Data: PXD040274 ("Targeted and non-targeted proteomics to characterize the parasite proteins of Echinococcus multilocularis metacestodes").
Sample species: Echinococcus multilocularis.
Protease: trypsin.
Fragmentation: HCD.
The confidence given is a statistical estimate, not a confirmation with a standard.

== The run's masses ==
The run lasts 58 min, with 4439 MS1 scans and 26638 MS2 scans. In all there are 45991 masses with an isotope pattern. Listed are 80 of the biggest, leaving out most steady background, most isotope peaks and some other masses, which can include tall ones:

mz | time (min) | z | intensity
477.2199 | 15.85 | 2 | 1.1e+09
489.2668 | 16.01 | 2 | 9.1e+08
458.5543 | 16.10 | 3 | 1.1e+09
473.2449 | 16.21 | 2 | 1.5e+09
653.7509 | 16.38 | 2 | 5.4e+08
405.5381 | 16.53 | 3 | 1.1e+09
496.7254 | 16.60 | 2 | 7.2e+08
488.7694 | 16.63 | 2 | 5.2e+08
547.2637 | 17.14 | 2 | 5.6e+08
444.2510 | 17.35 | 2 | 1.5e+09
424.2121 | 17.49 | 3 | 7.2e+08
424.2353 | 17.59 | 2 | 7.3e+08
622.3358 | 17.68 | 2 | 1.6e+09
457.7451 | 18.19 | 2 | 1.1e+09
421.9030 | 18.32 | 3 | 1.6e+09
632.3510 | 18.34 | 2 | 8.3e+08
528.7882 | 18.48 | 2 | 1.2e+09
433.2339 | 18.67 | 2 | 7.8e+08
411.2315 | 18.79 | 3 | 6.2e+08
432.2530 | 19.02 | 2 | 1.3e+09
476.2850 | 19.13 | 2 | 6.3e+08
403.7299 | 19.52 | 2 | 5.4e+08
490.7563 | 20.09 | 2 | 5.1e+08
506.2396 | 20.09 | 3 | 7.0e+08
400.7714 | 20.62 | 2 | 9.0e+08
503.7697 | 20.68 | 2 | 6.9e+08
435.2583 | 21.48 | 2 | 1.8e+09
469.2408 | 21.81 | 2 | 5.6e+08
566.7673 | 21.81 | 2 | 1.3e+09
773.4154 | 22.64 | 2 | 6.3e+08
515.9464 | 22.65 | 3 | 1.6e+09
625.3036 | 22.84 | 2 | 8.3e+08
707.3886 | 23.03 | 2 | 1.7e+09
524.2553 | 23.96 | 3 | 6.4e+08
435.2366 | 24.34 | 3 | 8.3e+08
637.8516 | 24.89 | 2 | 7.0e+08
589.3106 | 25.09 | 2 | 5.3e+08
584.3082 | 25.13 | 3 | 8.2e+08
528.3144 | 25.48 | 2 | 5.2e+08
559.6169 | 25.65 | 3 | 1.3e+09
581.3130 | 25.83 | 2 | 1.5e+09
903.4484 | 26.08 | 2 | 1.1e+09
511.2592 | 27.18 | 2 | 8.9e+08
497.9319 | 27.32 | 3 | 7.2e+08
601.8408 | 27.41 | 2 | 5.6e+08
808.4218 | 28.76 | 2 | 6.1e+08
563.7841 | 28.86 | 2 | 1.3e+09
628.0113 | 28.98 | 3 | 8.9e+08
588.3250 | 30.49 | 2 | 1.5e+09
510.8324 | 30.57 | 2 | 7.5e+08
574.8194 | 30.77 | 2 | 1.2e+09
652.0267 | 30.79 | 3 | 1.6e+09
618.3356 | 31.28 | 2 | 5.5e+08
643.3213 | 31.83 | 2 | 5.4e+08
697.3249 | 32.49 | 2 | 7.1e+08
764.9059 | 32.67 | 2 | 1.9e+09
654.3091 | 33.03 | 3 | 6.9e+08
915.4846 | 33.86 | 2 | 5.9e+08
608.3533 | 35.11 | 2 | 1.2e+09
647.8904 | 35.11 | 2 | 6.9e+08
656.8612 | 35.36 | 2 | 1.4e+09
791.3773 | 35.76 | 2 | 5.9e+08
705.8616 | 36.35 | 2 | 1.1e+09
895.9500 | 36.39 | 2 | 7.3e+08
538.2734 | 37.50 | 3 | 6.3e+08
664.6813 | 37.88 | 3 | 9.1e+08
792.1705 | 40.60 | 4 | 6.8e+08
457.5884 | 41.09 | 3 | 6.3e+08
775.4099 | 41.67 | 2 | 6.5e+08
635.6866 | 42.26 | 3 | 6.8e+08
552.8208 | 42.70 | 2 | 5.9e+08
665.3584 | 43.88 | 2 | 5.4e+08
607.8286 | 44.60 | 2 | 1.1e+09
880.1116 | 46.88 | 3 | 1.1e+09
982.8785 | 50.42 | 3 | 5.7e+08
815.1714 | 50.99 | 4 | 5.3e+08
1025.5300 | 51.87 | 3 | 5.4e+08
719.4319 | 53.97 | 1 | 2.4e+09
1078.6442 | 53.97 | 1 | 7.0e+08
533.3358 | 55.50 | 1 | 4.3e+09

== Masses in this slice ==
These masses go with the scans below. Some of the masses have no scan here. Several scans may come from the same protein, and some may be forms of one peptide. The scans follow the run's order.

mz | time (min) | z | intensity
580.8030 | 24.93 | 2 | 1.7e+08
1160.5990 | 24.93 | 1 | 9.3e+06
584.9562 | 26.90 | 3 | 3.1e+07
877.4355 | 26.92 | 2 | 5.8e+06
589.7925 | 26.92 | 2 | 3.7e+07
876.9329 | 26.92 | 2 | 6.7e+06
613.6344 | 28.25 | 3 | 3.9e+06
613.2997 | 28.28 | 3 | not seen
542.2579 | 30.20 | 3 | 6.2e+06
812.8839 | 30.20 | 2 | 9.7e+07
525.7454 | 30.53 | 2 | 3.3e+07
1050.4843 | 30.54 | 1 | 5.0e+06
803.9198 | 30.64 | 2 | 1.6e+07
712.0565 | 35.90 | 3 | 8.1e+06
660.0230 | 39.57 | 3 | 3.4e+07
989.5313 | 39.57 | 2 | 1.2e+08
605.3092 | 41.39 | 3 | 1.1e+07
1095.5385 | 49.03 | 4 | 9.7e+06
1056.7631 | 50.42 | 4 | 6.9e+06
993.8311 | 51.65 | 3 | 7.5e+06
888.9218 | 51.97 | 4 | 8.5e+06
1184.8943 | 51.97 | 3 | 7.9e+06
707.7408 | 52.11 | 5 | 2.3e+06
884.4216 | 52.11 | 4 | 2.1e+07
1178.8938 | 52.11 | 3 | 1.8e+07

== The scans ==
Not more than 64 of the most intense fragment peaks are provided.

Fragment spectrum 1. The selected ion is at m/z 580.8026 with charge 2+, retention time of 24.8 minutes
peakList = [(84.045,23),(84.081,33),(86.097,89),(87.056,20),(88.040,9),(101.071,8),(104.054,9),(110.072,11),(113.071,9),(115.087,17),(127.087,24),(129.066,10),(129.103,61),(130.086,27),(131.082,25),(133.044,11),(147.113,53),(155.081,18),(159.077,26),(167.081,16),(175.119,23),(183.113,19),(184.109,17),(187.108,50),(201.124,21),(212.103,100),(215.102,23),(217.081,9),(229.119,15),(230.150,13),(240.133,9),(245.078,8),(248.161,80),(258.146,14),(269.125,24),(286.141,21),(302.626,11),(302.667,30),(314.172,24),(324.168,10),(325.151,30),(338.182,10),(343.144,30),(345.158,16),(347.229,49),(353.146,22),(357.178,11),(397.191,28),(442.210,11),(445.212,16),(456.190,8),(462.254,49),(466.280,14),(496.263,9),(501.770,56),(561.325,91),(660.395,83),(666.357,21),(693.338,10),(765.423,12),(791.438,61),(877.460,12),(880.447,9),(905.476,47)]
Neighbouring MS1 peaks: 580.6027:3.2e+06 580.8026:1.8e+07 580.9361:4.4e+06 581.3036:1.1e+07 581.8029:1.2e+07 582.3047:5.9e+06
Ions assigned: 147.113 y(1) +K, 248.161 y(2) +T, 347.229 y(3) +V, 462.254 y(4) +D, 561.325 y(5) +V, 660.395 y(6) +V, 791.438 y(7) +M, 905.476 y(8) +N, 501.770 y(9)²⁺ +P, 159.077 b(2) +TG, 129.103 y(1)-H2O, 130.086 y(1)-NH3, 230.150 y(2)-H2O, 353.146 b(4)-NH3, 131.082 a(2), 127.087 internal GP-CO, 155.081 internal GP, 183.113 internal VT-H2O, 184.109 internal PN-CO, 187.108 internal VD-CO, 201.124 internal VT, 212.103 internal PN, 215.102 internal VD, 269.125 internal GPN, 314.172 internal VVD, 343.144 internal PNM, 345.158 internal NMV, 442.210 internal PNMV, 445.212 internal MVVD, 84.081 immonium K-NH3, 87.056 immonium N, 88.040 immonium D, 104.054 immonium M
Peptide matches:
- TGPNMVVDVTK (prob. 0.99)
Source protein: Elongation factor 2 (EmuJ_000865300, A0A068Y960)

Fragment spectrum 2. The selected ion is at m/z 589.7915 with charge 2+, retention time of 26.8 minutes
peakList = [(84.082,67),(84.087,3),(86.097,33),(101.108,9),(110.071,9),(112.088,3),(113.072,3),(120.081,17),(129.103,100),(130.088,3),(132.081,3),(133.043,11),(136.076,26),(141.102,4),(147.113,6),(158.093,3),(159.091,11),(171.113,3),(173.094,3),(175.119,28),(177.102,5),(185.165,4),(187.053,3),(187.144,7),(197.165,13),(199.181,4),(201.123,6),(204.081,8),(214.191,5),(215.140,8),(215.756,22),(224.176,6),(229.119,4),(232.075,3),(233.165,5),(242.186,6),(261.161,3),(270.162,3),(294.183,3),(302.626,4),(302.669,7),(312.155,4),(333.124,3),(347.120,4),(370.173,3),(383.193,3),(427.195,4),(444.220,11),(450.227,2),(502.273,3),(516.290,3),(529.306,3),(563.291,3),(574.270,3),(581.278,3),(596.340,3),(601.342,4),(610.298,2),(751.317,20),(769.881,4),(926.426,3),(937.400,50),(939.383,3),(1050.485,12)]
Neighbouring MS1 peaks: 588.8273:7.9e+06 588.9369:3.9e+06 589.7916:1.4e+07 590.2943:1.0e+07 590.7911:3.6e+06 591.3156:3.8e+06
Ions assigned: 175.119 y(1) +R, 444.220 y(4) +GPD, 751.317 y(6) +C(cam)F, 937.400 y(7) +W, 1050.485 y(8) +I, 242.186 b(2) +KI, 158.093 y(1)-NH3, 370.173 y(3)-NH3, 427.195 y(4)-NH3, 224.176 b(2)-H2O, 101.108 a(1), 214.191 a(2), 581.278 precursor-NH3²⁺, 84.082 immonium K-NH3, 86.097 immonium L/I, 112.088 immonium R-NH3, 120.081 immonium F, 133.043 immonium C(cam), 159.091 immonium W
Peptide matches:
- KIWC(cam)FGPDR (prob. 0.99)
Source protein: Elongation factor 2 (EmuJ_000865300, A0A068Y960)

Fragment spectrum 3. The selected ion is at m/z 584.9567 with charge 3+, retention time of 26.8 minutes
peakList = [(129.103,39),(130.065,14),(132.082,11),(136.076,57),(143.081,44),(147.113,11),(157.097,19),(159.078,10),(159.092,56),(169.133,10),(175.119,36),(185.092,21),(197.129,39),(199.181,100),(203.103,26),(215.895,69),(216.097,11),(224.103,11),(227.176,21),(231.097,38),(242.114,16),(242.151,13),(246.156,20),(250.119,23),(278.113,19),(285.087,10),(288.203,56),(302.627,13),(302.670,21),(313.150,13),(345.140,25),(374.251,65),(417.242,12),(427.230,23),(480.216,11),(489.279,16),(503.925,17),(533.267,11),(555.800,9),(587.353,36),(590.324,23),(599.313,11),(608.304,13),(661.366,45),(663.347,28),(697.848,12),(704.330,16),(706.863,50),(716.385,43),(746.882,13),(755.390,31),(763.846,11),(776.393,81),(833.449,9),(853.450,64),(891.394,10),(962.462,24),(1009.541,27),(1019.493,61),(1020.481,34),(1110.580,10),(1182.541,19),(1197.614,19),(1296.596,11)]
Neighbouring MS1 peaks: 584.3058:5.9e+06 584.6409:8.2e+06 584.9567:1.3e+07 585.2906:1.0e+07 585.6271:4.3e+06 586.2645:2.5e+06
Ions assigned: 147.113 y(1) +K, 374.251 y(3) +AR, 489.279 y(4) +D, 590.324 y(5) +T, 661.366 y(6) +A, 776.393 y(7) +D, 962.462 y(8) +W, 1019.493 y(9) +G, 1182.541 y(10) +Y, 1296.596 y(11) +N, 763.846 y(13)²⁺ +TE, 227.176 b(2) +IL, 129.103 y(1)-H2O, 704.330 y(12)-H2O²⁺, 199.181 a(2), 345.140 internal TEN, 136.076 immonium Y, 159.092 immonium W
Peptide matches:
- ILTENYGWDATDARK (prob. 0.99)
Source protein: Elongation factor 2 (EmuJ_000865300, A0A068Y960)
Apparently also in the isolation window: AAVPSGASTGVHEAVELR/3 at m/z 584.31, with 143.081 b(2), 175.119 y(1), 242.151 b(3), 288.203 y(2), 417.242 y(3), 587.353 y(5), 853.450 y(7), 1009.541 y(9)

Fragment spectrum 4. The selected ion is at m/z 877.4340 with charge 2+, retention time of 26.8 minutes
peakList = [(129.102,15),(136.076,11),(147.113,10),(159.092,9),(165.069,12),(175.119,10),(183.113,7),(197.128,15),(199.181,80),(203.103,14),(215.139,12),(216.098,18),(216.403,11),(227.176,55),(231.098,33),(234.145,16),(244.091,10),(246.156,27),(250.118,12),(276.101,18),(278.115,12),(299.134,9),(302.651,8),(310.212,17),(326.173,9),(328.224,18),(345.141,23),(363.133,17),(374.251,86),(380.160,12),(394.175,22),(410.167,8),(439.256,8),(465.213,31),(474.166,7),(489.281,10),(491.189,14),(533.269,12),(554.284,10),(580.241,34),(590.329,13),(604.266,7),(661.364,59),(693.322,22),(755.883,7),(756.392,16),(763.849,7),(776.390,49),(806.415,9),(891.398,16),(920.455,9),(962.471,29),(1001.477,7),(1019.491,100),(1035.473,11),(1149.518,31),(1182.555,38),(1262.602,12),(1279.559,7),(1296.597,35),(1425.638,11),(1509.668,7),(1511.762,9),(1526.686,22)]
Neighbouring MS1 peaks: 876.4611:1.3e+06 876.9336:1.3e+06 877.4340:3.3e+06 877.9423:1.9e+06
Ions assigned: 147.113 y(1) +K, 374.251 y(3) +AR, 489.281 y(4) +D, 590.329 y(5) +T, 661.364 y(6) +A, 776.390 y(7) +D, 962.471 y(8) +W, 1019.491 y(9) +G, 1182.555 y(10) +Y, 1296.597 y(11) +N, 1425.638 y(12) +E, 1526.686 y(13) +T, 763.849 y(13)²⁺, 227.176 b(2) +IL, 328.224 b(3) +T, 129.102 y(1)-H2O, 1001.477 y(9)-H2O, 1509.668 y(13)-NH3, 310.212 b(3)-H2O, 439.256 b(4)-H2O, 554.284 b(5)-NH3, 199.181 a(2), 197.128 internal LT-H2O, 203.103 internal TE-CO, 215.139 internal LT, 216.098 internal EN-CO, 231.098 internal TE, 244.091 internal EN, 250.118 internal NY-CO, 278.115 internal NY, 345.141 internal TEN, 136.076 immonium Y, 159.092 immonium W
Peptide matches:
- ILTENYGWDATDARK picked at isotope +1 (prob. 0.99)
Source protein: Elongation factor 2 (EmuJ_000865300, A0A068Y960)

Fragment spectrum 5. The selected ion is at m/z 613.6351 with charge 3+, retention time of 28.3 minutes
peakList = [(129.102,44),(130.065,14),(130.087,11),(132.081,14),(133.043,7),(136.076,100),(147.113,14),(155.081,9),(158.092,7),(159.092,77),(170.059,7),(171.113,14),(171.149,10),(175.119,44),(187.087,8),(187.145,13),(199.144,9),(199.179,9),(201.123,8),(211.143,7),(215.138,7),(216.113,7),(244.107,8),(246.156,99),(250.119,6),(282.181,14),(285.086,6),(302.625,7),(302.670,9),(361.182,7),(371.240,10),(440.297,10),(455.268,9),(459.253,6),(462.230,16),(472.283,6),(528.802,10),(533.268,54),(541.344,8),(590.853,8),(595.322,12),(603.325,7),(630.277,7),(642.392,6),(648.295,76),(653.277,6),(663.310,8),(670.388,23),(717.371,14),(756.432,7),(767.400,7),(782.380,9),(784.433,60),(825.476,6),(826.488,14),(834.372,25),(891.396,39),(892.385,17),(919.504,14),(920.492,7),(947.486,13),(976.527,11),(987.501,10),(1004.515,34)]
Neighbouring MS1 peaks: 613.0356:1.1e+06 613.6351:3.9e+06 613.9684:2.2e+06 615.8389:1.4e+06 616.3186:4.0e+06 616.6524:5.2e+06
Ions assigned: 175.119 y(1) +R, 246.156 y(2) +A, 361.182 y(3) +D, 462.230 y(4) +T, 533.268 y(5) +A, 648.295 y(6) +D, 834.372 y(7) +W, 891.396 y(8) +G, 440.297 b(4), 541.344 b(5) +T, 670.388 b(6) +E, 784.433 b(7) +N, 947.486 b(8) +Y, 1004.515 b(9) +G, 158.092 y(1)-NH3, 767.400 b(7)-NH3, 642.392 a(6), 756.432 a(7), 919.504 a(8), 976.527 a(9), 187.145 internal LT-CO, 215.138 internal LT, 216.113 internal GW-CO, 244.107 internal GW, 136.076 immonium Y, 159.092 immonium W
Peptide matches:
- GRILTENYGWDATDAR picked at isotope +1 (prob. 0.99)
Source protein: Elongation factor 2 (EmuJ_000865300, A0A068Y960)

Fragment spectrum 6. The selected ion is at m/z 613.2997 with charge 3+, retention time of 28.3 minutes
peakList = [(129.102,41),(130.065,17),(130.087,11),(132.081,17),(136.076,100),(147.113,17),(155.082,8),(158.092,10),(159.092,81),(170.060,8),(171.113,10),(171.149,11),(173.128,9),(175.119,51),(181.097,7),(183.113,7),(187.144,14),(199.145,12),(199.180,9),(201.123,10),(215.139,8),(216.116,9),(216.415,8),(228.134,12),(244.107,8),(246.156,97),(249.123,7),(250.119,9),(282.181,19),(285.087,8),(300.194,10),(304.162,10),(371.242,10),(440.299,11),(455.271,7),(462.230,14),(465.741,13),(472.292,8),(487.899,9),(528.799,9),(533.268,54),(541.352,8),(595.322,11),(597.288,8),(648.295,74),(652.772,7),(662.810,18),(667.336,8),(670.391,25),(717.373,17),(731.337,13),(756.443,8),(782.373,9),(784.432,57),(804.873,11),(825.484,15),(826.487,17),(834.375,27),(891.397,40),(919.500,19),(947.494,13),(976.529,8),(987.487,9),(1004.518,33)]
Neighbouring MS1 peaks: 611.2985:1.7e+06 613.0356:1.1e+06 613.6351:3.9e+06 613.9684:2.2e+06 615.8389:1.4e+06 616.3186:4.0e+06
Ions assigned: 175.119 y(1) +R, 246.156 y(2) +A, 181.097 y(3)²⁺ +D, 462.230 y(4) +T, 533.268 y(5) +A, 648.295 y(6) +D, 834.375 y(7) +W, 891.397 y(8) +G, 440.299 b(4), 670.391 b(6) +TE, 784.432 b(7) +N, 947.494 b(8) +Y, 1004.518 b(9) +G, 158.092 y(1)-NH3, 465.741 b(8)-NH3²⁺, 987.487 b(9)-NH3, 919.500 a(8), 976.529 a(9), 187.144 internal LT-CO, 215.139 internal LT, 244.107 internal GW, 136.076 immonium Y, 159.092 immonium W
Peptide matches:
- GRILTENYGWDATDAR (prob. 0.99)
Source protein: Elongation factor 2 (EmuJ_000865300, A0A068Y960)

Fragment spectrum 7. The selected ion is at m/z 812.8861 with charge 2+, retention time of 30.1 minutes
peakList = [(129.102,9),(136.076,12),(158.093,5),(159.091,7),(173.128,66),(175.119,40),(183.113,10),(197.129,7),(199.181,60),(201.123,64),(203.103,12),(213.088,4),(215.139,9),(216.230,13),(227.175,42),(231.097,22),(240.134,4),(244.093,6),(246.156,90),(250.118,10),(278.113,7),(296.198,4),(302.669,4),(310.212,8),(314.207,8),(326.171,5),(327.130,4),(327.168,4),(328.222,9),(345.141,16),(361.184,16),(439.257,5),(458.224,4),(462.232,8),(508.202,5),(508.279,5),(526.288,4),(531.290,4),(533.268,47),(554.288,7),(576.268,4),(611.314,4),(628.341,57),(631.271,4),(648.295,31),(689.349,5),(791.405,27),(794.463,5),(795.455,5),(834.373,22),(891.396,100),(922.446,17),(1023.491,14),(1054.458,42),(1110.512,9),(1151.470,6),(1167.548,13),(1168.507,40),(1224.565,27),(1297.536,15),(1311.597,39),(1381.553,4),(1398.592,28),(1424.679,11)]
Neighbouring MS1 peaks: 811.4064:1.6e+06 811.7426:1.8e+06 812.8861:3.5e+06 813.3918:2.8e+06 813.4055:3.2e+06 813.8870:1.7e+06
Compared with scan 3, this peptide measures about 128.09 Da lighter. Recurring here: that scan's b(2). Shifted by that mass: that scan's y(3) to 246.156 (y(2) here), y(4) to 361.184 (y(3) here), y(5) to 462.232 (y(4) here), y(6) to 533.268 (y(5) here), y(7) to 648.295 (y(6) here).
Ions assigned: 175.119 y(1) +R, 246.156 y(2) +A, 361.184 y(3) +D, 462.232 y(4) +T, 533.268 y(5) +A, 648.295 y(6) +D, 834.373 y(7) +W, 891.396 y(8) +G, 1054.458 y(9) +Y, 1168.507 y(10) +N, 1297.536 y(11) +E, 1398.592 y(12) +T, 227.175 b(2) +IL, 328.222 b(3) +T, 158.093 y(1)-NH3, 631.271 y(6)-NH3, 1151.470 y(10)-NH3, 1381.553 y(12)-NH3, 310.212 b(3)-H2O, 439.257 b(4)-H2O, 199.181 a(2), 197.129 internal LT-H2O, 203.103 internal TE-CO, 213.088 internal TE-H2O, 215.139 internal LT, 231.097 internal TE, 244.093 internal EN, 250.118 internal NY-CO, 278.113 internal NY, 327.130 internal TEN-H2O, 345.141 internal TEN, 458.224 internal LTEN, 508.202 internal TENY, 136.076 immonium Y, 159.091 immonium W
Peptide matches:
- ILTENYGWDATDAR (prob. 0.99)
Source protein: Elongation factor 2 (EmuJ_000865300, A0A068Y960)

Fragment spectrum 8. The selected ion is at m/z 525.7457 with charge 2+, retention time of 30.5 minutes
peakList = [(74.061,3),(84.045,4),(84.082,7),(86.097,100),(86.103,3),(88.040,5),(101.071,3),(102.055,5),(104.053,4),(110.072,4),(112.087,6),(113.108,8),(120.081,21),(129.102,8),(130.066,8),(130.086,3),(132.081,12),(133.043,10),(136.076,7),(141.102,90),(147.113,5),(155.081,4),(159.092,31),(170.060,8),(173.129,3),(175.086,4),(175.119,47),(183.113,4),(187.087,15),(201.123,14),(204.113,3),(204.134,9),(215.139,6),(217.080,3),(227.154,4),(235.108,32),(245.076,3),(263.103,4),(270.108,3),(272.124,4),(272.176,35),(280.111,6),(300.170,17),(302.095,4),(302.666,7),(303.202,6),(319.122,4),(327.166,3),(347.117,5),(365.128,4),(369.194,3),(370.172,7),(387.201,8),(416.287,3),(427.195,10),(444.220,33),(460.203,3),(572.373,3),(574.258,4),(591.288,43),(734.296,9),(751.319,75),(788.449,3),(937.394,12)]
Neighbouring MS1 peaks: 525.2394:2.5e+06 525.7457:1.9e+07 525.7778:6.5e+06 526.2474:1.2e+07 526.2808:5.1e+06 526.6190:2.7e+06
Against scan 2, the neutral mass is about 128.09 Da lighter. Recurring here: that scan's y(1), y(4), y(6) and y(7).
Ions assigned: 175.119 y(1) +R, 387.201 y(3) +PD, 444.220 y(4) +G, 591.288 y(5) +F, 751.319 y(6) +C(cam), 937.394 y(7) +W, 300.170 b(2) +IW, 460.203 b(3) +C(cam), 370.172 y(3)-NH3, 427.195 y(4)-NH3, 574.258 y(5)-NH3, 734.296 y(6)-NH3, 272.176 a(2), 155.081 internal GP, 270.108 internal GPD, 319.122 internal WC(cam)-CO, 347.117 internal WC(cam), 365.128 internal C(cam)FG, 86.097 immonium L/I, 88.040 immonium D, 112.087 immonium R-NH3, 120.081 immonium F, 133.043 immonium C(cam), 159.092 immonium W
Peptide matches:
- IWC(cam)FGPDR (prob. 0.99)
Source protein: Elongation factor 2 (EmuJ_000865300, A0A068Y960)
Apparently also in the isolation window: DFTDGVLVGK/2 at m/z 525.78, with 147.113 y(1), 204.134 y(2), 263.103 b(2), 303.202 y(3), 416.287 y(4), 572.373 y(6), 788.449 y(8)

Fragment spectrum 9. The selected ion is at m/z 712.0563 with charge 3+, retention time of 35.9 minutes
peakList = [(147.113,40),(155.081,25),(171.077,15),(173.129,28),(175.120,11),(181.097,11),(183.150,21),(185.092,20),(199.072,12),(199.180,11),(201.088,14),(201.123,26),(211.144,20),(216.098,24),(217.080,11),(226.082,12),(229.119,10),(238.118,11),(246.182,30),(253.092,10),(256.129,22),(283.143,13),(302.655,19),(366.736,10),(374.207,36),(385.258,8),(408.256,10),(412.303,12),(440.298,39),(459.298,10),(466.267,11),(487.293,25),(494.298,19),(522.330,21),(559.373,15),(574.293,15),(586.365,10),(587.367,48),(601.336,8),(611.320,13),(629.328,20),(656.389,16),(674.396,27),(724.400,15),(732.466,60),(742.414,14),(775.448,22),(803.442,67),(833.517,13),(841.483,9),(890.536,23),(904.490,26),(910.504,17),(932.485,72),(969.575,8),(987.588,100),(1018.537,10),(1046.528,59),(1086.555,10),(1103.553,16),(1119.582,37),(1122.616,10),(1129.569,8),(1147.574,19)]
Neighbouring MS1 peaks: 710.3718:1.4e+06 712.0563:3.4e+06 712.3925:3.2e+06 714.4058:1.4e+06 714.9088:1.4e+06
Ions assigned: 147.113 y(1) +K, 246.182 y(2) +V, 522.330 y(4) +YI, 732.466 y(6) +PI, 366.736 y(6)²⁺, 833.517 y(7) +T, 890.536 y(8) +G, 987.588 y(9) +P, 494.298 y(9)²⁺, 440.298 b(4), 587.367 b(5) +F, 674.396 b(6) +S, 803.442 b(7) +E, 932.485 b(8) +E, 1046.528 b(9) +N, 1147.574 b(10) +T, 574.293 b(10)²⁺, 408.256 y(7)-H2O²⁺, 969.575 y(9)-H2O, 656.389 b(6)-H2O, 1129.569 b(10)-H2O, 412.303 a(4), 559.373 a(5), 775.448 a(7), 904.490 a(8), 1018.537 a(9), 1119.582 a(10), 155.081 internal PG, 183.150 internal PI-CO, 199.072 internal SE-H2O, 211.144 internal PI, 216.098 internal NT, 217.080 internal SE, 238.118 internal TPG-H2O, 256.129 internal TPG, 374.207 internal PIY, 466.267 internal PGTPI, 487.293 internal PIYI, 629.328 internal PGTPIY
Peptide matches:
- RGIIFSEENTPGTPIYIVK (prob. 0.99)
Source protein: Elongation factor 2 (EmuJ_000865300, A0A068Y960)

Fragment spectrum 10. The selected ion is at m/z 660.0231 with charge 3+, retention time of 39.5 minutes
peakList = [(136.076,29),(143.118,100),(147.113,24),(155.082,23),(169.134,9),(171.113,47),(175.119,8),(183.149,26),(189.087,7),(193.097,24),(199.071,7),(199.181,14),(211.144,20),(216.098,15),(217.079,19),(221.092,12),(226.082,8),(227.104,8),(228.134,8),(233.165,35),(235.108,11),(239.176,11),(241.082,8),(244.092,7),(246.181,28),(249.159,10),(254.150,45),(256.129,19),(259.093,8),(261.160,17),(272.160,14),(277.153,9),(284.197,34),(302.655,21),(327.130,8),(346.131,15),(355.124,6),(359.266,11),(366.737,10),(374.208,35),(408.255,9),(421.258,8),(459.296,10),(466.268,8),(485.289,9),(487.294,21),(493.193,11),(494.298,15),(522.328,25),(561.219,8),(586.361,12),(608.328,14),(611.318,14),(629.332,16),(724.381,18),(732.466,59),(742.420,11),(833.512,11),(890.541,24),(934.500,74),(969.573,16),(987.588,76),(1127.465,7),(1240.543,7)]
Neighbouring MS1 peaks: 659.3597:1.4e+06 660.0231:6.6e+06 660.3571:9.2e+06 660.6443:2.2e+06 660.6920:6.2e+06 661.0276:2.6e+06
Relative to scan 9, this peptide measures about 156.10 Da lighter. Recurring here: scan 9's y(2), y(4), y(6), y(6)²⁺, y(7), y(8), y(9) and y(9)²⁺. Shifted by that mass: scan 9's b(4) to 284.197 (b(3) here).
Ions assigned: 147.113 y(1) +K, 246.181 y(2) +V, 359.266 y(3) +I, 522.328 y(4) +Y, 732.466 y(6) +PI, 366.737 y(6)²⁺, 833.512 y(7) +T, 890.541 y(8) +G, 987.588 y(9) +P, 494.298 y(9)²⁺, 171.113 b(2) +GI, 284.197 b(3) +I, 408.255 y(7)-H2O²⁺, 969.573 y(9)-H2O, 485.289 y(9)-H2O²⁺, 629.332 b(6)-H2O, 143.118 a(2), 155.082 internal PG, 183.149 internal PI-CO, 211.144 internal PI, 216.098 internal NT, 226.082 internal EN-H2O, 233.165 internal IF-CO, 235.108 internal FS, 241.082 internal EE-H2O, 244.092 internal EN, 249.159 internal IY-CO, 256.129 internal TPG, 259.093 internal EE, 261.160 internal IF, 277.153 internal IY, 374.208 internal PIY, 466.268 internal PGTPI, 487.294 internal PIYI, 493.193 internal FSEE, 586.361 internal PIYIV, 136.076 immonium Y
Peptide matches:
- GIIFSEENTPGTPIYIVK (prob. 0.99)
Source protein: Elongation factor 2 (EmuJ_000865300, A0A068Y960)

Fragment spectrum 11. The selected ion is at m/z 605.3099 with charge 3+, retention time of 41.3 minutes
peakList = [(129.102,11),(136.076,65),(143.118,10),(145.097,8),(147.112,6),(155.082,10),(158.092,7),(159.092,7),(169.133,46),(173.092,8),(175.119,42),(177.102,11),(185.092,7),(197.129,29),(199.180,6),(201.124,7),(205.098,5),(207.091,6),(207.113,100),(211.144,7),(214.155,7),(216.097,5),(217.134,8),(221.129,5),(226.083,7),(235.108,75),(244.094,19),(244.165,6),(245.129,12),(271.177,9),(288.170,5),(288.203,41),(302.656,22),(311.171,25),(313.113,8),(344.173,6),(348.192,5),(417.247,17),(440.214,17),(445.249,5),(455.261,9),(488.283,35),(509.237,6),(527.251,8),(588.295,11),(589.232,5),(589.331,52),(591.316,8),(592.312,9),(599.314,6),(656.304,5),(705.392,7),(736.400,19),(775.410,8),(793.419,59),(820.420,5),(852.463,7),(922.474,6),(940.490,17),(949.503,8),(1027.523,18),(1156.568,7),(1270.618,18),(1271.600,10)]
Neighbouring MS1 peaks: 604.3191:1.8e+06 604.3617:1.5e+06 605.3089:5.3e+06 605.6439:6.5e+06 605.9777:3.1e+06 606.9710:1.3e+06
Ions assigned: 175.119 y(1) +R, 288.203 y(2) +L, 417.247 y(3) +E, 488.283 y(4) +A, 589.331 y(5) +T, 736.400 y(6) +F, 793.419 y(7) +G, 940.490 y(8) +F, 1027.523 y(9) +S, 1156.568 y(10) +E, 1270.618 y(11) +N, 235.108 b(2) +AY, 348.192 b(3) +L, 445.249 b(4) +P, 158.092 y(1)-NH3, 271.177 y(2)-NH3, 775.410 y(7)-H2O, 922.474 y(8)-H2O, 207.113 a(2), 145.097 internal TA-CO, 155.082 internal TA-H2O, 169.133 internal PV-CO, 173.092 internal TA, 177.102 internal FG-CO, 197.129 internal PV, 205.098 internal FG, 211.144 internal LP, 216.097 internal NE-CO, 226.083 internal NE-H2O, 244.094 internal NE, 311.171 internal PVN, 440.214 internal PVNE, 136.076 immonium Y
Peptide matches:
- AYLPVNESFGFTAELR (prob. 0.99)
Source protein: Elongation factor 2 (EmuJ_000865300, A0A068Y960)

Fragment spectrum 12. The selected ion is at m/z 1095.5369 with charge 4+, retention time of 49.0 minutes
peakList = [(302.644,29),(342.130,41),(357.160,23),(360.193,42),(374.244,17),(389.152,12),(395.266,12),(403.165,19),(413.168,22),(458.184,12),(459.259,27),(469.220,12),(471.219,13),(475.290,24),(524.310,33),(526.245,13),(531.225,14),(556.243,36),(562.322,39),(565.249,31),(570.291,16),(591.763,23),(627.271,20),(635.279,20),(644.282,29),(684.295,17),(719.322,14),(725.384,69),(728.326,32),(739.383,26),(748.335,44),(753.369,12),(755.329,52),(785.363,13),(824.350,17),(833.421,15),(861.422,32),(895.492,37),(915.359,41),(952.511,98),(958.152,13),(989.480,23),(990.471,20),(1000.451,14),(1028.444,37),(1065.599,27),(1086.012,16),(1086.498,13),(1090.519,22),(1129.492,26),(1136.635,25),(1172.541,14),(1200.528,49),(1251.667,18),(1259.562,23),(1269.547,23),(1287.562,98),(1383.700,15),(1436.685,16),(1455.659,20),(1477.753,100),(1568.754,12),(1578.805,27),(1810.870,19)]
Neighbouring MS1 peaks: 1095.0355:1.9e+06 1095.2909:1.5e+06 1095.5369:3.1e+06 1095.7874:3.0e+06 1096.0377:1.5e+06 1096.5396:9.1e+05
Ions assigned: 374.244 y(3) +LNK, 475.290 y(4) +T, 562.322 y(5) +S, 725.384 y(6) +Y, 895.492 y(8) +GI, 952.511 y(9) +G, 1065.599 y(10) +L, 1136.635 y(11) +A, 1251.667 y(12) +D, 1477.753 y(14) +PE, 739.383 y(14)²⁺, 1578.805 y(15) +T, 627.271 b(4), 684.295 b(5) +G, 755.329 b(6) +A, 915.359 b(7) +C(cam), 458.184 b(7)²⁺, 1028.444 b(8) +L, 1129.492 b(9) +T, 565.249 b(9)²⁺, 1200.528 b(10) +A, 1287.562 b(11) +S, 644.282 b(11)²⁺, 1455.659 b(13) +PA, 728.326 b(13)²⁺, 1568.754 b(14) +I, 1810.870 b(16) +LE, 556.243 b(9)-H2O²⁺, 591.763 b(10)-H2O²⁺, 1269.547 b(11)-H2O, 635.279 b(11)-H2O²⁺, 719.322 b(13)-H2O²⁺, 1000.451 a(8), 1172.541 a(10), 1259.562 a(11), 342.130 internal PED, 360.193 internal PVY, 389.152 internal VC(cam)E, 395.266 internal PAIL, 403.165 internal C(cam)EI, 413.168 internal PEDA, 459.259 internal PVYV, 524.310 internal PAILE, 531.225 internal C(cam)EIQ, 748.335 internal PVYVC(cam)E
Peptide matches:
- RC(cam)FYGAC(cam)LTASPAILEPVYVC(cam)EIQTPEDALGGIYSTLNK picked at isotope +2 (prob. 0.95)
Source protein: Elongation factor 2 (EmuJ_000865300, A0A068Y960)

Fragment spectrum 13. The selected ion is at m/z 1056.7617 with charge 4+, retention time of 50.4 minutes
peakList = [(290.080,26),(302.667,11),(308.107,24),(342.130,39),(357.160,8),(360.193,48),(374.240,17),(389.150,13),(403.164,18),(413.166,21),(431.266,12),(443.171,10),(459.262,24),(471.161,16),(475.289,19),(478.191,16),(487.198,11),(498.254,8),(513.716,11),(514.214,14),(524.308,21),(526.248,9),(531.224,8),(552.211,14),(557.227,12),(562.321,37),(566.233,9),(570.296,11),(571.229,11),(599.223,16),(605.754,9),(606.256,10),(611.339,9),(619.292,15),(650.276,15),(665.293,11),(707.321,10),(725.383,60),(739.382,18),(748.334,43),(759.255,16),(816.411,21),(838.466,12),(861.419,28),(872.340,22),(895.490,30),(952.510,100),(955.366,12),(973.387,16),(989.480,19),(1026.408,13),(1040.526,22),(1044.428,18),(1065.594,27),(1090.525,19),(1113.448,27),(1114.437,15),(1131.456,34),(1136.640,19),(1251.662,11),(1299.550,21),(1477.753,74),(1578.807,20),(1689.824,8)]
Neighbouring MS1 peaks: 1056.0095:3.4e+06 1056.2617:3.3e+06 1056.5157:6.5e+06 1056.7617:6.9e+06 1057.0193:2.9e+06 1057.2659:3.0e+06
Ions assigned: 374.240 y(3) +LNK, 475.289 y(4) +T, 562.321 y(5) +S, 725.383 y(6) +Y, 838.466 y(7) +I, 895.490 y(8) +G, 952.510 y(9) +G, 1065.594 y(10) +L, 1136.640 y(11) +A, 1251.662 y(12) +D, 1477.753 y(14) +PE, 739.382 y(14)²⁺, 1578.807 y(15) +T, 308.107 b(2) +C(cam)F, 599.223 b(5) +YGA, 759.255 b(6) +C(cam), 872.340 b(7) +L, 973.387 b(8) +T, 1044.428 b(9) +A, 1131.456 b(10) +S, 1299.550 b(12) +PA, 1689.824 y(16)-NH3, 1026.408 b(9)-H2O, 1113.448 b(10)-H2O, 443.171 a(3), 290.080 internal C(cam)E, 342.130 internal PED, 360.193 internal PVY, 389.150 internal VC(cam)E, 403.164 internal C(cam)EI, 413.166 internal PEDA, 459.262 internal PVYV, 524.308 internal PAILE, 526.248 internal PEDAL, 531.224 internal C(cam)EIQ, 552.211 internal YVC(cam)E, 619.292 internal PVYVC(cam), 748.334 internal PVYVC(cam)E
Peptide matches:
- C(cam)FYGAC(cam)LTASPAILEPVYVC(cam)EIQTPEDALGGIYSTLNK picked at isotope +3 (prob. 0.90)
- C(cam)FYGAC(cam)LTASPAILEPVYVC(cam)EIQ(deam)TPEDALGGIYSTLNK picked at isotope +2 (prob. 0.05)
The extra dalton could be deamidation or an isotope peak.
Source protein: Elongation factor 2 (EmuJ_000865300, A0A068Y960)

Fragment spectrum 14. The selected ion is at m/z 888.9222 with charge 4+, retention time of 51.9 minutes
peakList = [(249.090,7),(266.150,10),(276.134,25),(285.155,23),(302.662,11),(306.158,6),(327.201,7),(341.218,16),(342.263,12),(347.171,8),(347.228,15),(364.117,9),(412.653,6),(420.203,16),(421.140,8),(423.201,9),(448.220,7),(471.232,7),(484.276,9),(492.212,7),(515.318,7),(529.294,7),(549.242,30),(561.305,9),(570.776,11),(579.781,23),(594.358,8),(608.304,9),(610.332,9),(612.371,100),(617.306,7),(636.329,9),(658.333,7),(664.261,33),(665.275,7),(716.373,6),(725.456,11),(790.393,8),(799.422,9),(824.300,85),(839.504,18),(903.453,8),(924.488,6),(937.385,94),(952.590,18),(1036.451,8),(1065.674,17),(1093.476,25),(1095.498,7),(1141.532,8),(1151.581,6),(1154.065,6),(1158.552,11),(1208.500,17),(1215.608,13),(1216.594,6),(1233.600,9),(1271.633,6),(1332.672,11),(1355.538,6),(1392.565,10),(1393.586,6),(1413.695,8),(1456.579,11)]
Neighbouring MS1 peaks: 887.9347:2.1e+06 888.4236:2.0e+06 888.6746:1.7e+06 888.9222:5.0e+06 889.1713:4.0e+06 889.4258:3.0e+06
Ions assigned: 306.158 y(2) +MR, 420.203 y(3) +N, 549.242 y(4) +E, 824.300 y(6) +C(cam)D, 412.653 y(6)²⁺, 937.385 y(7) +L, 1036.451 y(8) +V, 1093.476 y(9) +G, 1208.500 y(10) +D, 1355.538 y(11) +M(ox), 1456.579 y(12) +T, 285.155 b(3) +GVQ, 448.220 b(4) +Y, 561.305 b(5) +L, 903.453 b(8) +NDI, 1233.600 b(11) +KDS, 617.306 b(11)²⁺, 1332.672 b(12) +V, 716.373 b(13)²⁺ +V, 1215.608 b(11)-H2O, 608.304 b(11)-H2O²⁺, 658.333 b(12)-NH3²⁺, 249.090 internal TM(ox), 276.134 internal FQ, 341.218 internal VVAA, 347.171 internal AFQ, 364.117 internal TM(ox)D, 421.140 internal TM(ox)DG, 423.201 internal FQF
Peptide matches:
- GVQYLNDIKDSVVAAFQFVTM(ox)DGVLC(cam)DENMR picked at isotope +2 (prob. 0.95)
Source protein: Elongation factor 2 (EmuJ_000865300, A0A068Y960)

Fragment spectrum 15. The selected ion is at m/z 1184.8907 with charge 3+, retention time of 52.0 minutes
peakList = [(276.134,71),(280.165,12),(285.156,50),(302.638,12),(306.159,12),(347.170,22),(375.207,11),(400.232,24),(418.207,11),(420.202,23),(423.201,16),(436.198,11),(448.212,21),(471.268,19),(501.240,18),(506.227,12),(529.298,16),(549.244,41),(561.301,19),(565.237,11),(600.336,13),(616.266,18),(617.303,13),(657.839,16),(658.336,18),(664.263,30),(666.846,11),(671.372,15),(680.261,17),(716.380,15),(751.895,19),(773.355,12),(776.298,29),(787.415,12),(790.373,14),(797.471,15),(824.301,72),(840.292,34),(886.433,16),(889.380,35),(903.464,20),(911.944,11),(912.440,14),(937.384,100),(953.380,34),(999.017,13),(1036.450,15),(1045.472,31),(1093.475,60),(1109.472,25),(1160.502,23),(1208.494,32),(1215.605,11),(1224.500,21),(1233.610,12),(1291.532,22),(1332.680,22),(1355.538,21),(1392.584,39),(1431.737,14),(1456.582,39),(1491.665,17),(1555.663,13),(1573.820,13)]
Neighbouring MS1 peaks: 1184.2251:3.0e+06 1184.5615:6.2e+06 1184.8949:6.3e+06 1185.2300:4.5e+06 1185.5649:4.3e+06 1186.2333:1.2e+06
Ions assigned: 306.159 y(2) +MR, 420.202 y(3) +N, 549.244 y(4) +E, 664.263 y(5) +D, 824.301 y(6) +C(cam), 937.384 y(7) +L, 1036.450 y(8) +V, 1093.475 y(9) +G, 1208.494 y(10) +D, 1355.538 y(11) +M(ox), 1456.582 y(12) +T, 1555.663 y(13) +V, 285.156 b(3) +GVQ, 561.301 b(5) +YL, 790.373 b(7) +ND, 903.464 b(8) +I, 1233.610 b(11) +KDS, 617.303 b(11)²⁺, 1332.680 b(12) +V, 666.846 b(12)²⁺, 1431.737 b(13) +V, 716.380 b(13)²⁺, 751.895 b(14)²⁺ +A, 1573.820 b(15) +A, 787.415 b(15)²⁺, 1291.532 y(11)-CH4SO, 1392.584 y(12)-CH4SO, 1491.665 y(13)-CH4SO, 773.355 b(7)-NH3, 886.433 b(8)-NH3, 1215.605 b(11)-H2O, 657.839 b(12)-H2O²⁺, 658.336 b(12)-NH3²⁺, 506.227 internal YLND
Peptide matches:
- GVQYLNDIKDSVVAAFQ(deam)FVTM(ox)DGVLC(cam)DENMR picked at isotope +1 (prob. 0.50)
- GVQYLNDIKDSVVAAFQFVTM(ox)DGVLC(cam)DENMR picked at isotope +2 (prob. 0.40)
The extra dalton could be deamidation or an isotope peak.
Source protein: Elongation factor 2 (EmuJ_000865300, A0A068Y960)

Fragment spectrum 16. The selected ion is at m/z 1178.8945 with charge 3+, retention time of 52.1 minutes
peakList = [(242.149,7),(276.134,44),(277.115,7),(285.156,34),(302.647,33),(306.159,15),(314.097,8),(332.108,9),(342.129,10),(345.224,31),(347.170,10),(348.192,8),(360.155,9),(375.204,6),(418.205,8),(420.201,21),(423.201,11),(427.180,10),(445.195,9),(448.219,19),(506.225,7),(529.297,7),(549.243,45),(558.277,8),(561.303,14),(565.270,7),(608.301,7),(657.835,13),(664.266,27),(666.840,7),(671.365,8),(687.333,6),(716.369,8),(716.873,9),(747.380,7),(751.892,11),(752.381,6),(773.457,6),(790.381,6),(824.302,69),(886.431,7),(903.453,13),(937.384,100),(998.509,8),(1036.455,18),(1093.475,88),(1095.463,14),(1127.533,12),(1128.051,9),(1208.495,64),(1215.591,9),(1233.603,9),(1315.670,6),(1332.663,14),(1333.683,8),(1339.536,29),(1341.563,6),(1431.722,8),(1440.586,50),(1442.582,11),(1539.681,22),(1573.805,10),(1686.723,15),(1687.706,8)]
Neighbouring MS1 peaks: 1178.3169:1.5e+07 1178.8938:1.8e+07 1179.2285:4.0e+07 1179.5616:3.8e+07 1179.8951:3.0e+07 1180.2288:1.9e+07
Ions assigned: 306.159 y(2) +MR, 420.201 y(3) +N, 549.243 y(4) +E, 664.266 y(5) +D, 824.302 y(6) +C(cam), 937.384 y(7) +L, 1036.455 y(8) +V, 1093.475 y(9) +G, 1208.495 y(10) +D, 1339.536 y(11) +M, 1440.586 y(12) +T, 1686.723 y(14) +FV, 285.156 b(3) +GVQ, 448.219 b(4) +Y, 561.303 b(5) +L, 790.381 b(7) +ND, 903.453 b(8) +I, 1233.603 b(11) +KDS, 1332.663 b(12) +V, 666.840 b(12)²⁺, 1431.722 b(13) +V, 716.369 b(13)²⁺, 751.892 b(14)²⁺ +A, 1573.805 b(15) +A, 998.509 b(18)²⁺ +FQF, 886.431 b(8)-NH3, 565.270 b(10)-NH3²⁺, 1215.591 b(11)-H2O, 608.301 b(11)-H2O²⁺, 1315.670 b(12)-NH3, 657.835 b(12)-H2O²⁺, 242.149 internal VAA, 276.134 internal FQ, 347.170 internal AFQ, 348.192 internal FVT, 375.204 internal QFV, 418.205 internal AAFQ, 423.201 internal FQF, 506.225 internal YLND, 716.873 b(13)²⁺ M+1
Peptide matches:
- GVQYLNDIKDSVVAAFQFVTMDGVLC(cam)DENMR (prob. 0.99)
Source protein: Elongation factor 2 (EmuJ_000865300, A0A068Y960)

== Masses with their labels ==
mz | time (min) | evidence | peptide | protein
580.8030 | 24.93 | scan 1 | TGPNMVVDVTK | Elongation factor 2 (A0A068Y960)
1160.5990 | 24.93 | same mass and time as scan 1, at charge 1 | TGPNMVVDVTK | Elongation factor 2 (A0A068Y960)
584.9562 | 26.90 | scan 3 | ILTENYGWDATDARK | Elongation factor 2 (A0A068Y960)
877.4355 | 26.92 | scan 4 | ILTENYGWDATDARK picked at isotope +1 | Elongation factor 2 (A0A068Y960)
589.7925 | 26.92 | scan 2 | KIWC(cam)FGPDR | Elongation factor 2 (A0A068Y960)
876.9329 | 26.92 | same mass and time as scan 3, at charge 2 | ILTENYGWDATDARK | Elongation factor 2 (A0A068Y960)
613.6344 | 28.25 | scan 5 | GRILTENYGWDATDAR picked at isotope +1 | Elongation factor 2 (A0A068Y960)
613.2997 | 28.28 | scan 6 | GRILTENYGWDATDAR | Elongation factor 2 (A0A068Y960)
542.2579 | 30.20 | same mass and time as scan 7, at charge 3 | ILTENYGWDATDAR | Elongation factor 2 (A0A068Y960)
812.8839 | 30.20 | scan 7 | ILTENYGWDATDAR | Elongation factor 2 (A0A068Y960)
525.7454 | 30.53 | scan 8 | IWC(cam)FGPDR | Elongation factor 2 (A0A068Y960)
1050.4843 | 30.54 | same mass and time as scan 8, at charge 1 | IWC(cam)FGPDR | Elongation factor 2 (A0A068Y960)
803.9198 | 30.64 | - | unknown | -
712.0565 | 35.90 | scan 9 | RGIIFSEENTPGTPIYIVK | Elongation factor 2 (A0A068Y960)
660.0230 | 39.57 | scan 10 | GIIFSEENTPGTPIYIVK | Elongation factor 2 (A0A068Y960)
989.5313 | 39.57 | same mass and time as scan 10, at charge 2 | GIIFSEENTPGTPIYIVK | Elongation factor 2 (A0A068Y960)
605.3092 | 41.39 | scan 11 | AYLPVNESFGFTAELR | Elongation factor 2 (A0A068Y960)
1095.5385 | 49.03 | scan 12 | RC(cam)FYGAC(cam)LTASPAILEPVYVC(cam)EIQTPEDALGGIYSTLNK picked at isotope +2 | Elongation factor 2 (A0A068Y960)
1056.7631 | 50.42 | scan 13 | C(cam)FYGAC(cam)LTASPAILEPVYVC(cam)EIQTPEDALGGIYSTLNK picked at isotope +3 | Elongation factor 2 (A0A068Y960)
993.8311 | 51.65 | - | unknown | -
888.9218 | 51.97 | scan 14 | GVQYLNDIKDSVVAAFQFVTM(ox)DGVLC(cam)DENMR picked at isotope +2 | Elongation factor 2 (A0A068Y960)
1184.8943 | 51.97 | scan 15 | GVQYLNDIKDSVVAAFQ(deam)FVTM(ox)DGVLC(cam)DENMR picked at isotope +1 (uncertain) | Elongation factor 2 (A0A068Y960)
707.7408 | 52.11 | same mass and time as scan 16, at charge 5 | GVQYLNDIKDSVVAAFQFVTMDGVLC(cam)DENMR | Elongation factor 2 (A0A068Y960)
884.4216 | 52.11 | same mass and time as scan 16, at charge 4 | GVQYLNDIKDSVVAAFQFVTMDGVLC(cam)DENMR | Elongation factor 2 (A0A068Y960)
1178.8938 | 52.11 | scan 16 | GVQYLNDIKDSVVAAFQFVTMDGVLC(cam)DENMR | Elongation factor 2 (A0A068Y960)

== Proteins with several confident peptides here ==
- Scans 1, 2, 3, 4, 5, 6, 7, 8, 9, 10, 11, 12, 13, 14, 15 and 16: 12 peptides of Elongation factor 2 (EmuJ_000865300, A0A068Y960). These scans cover residues 624-690, 719-757 and 759-793 of its 850 residues.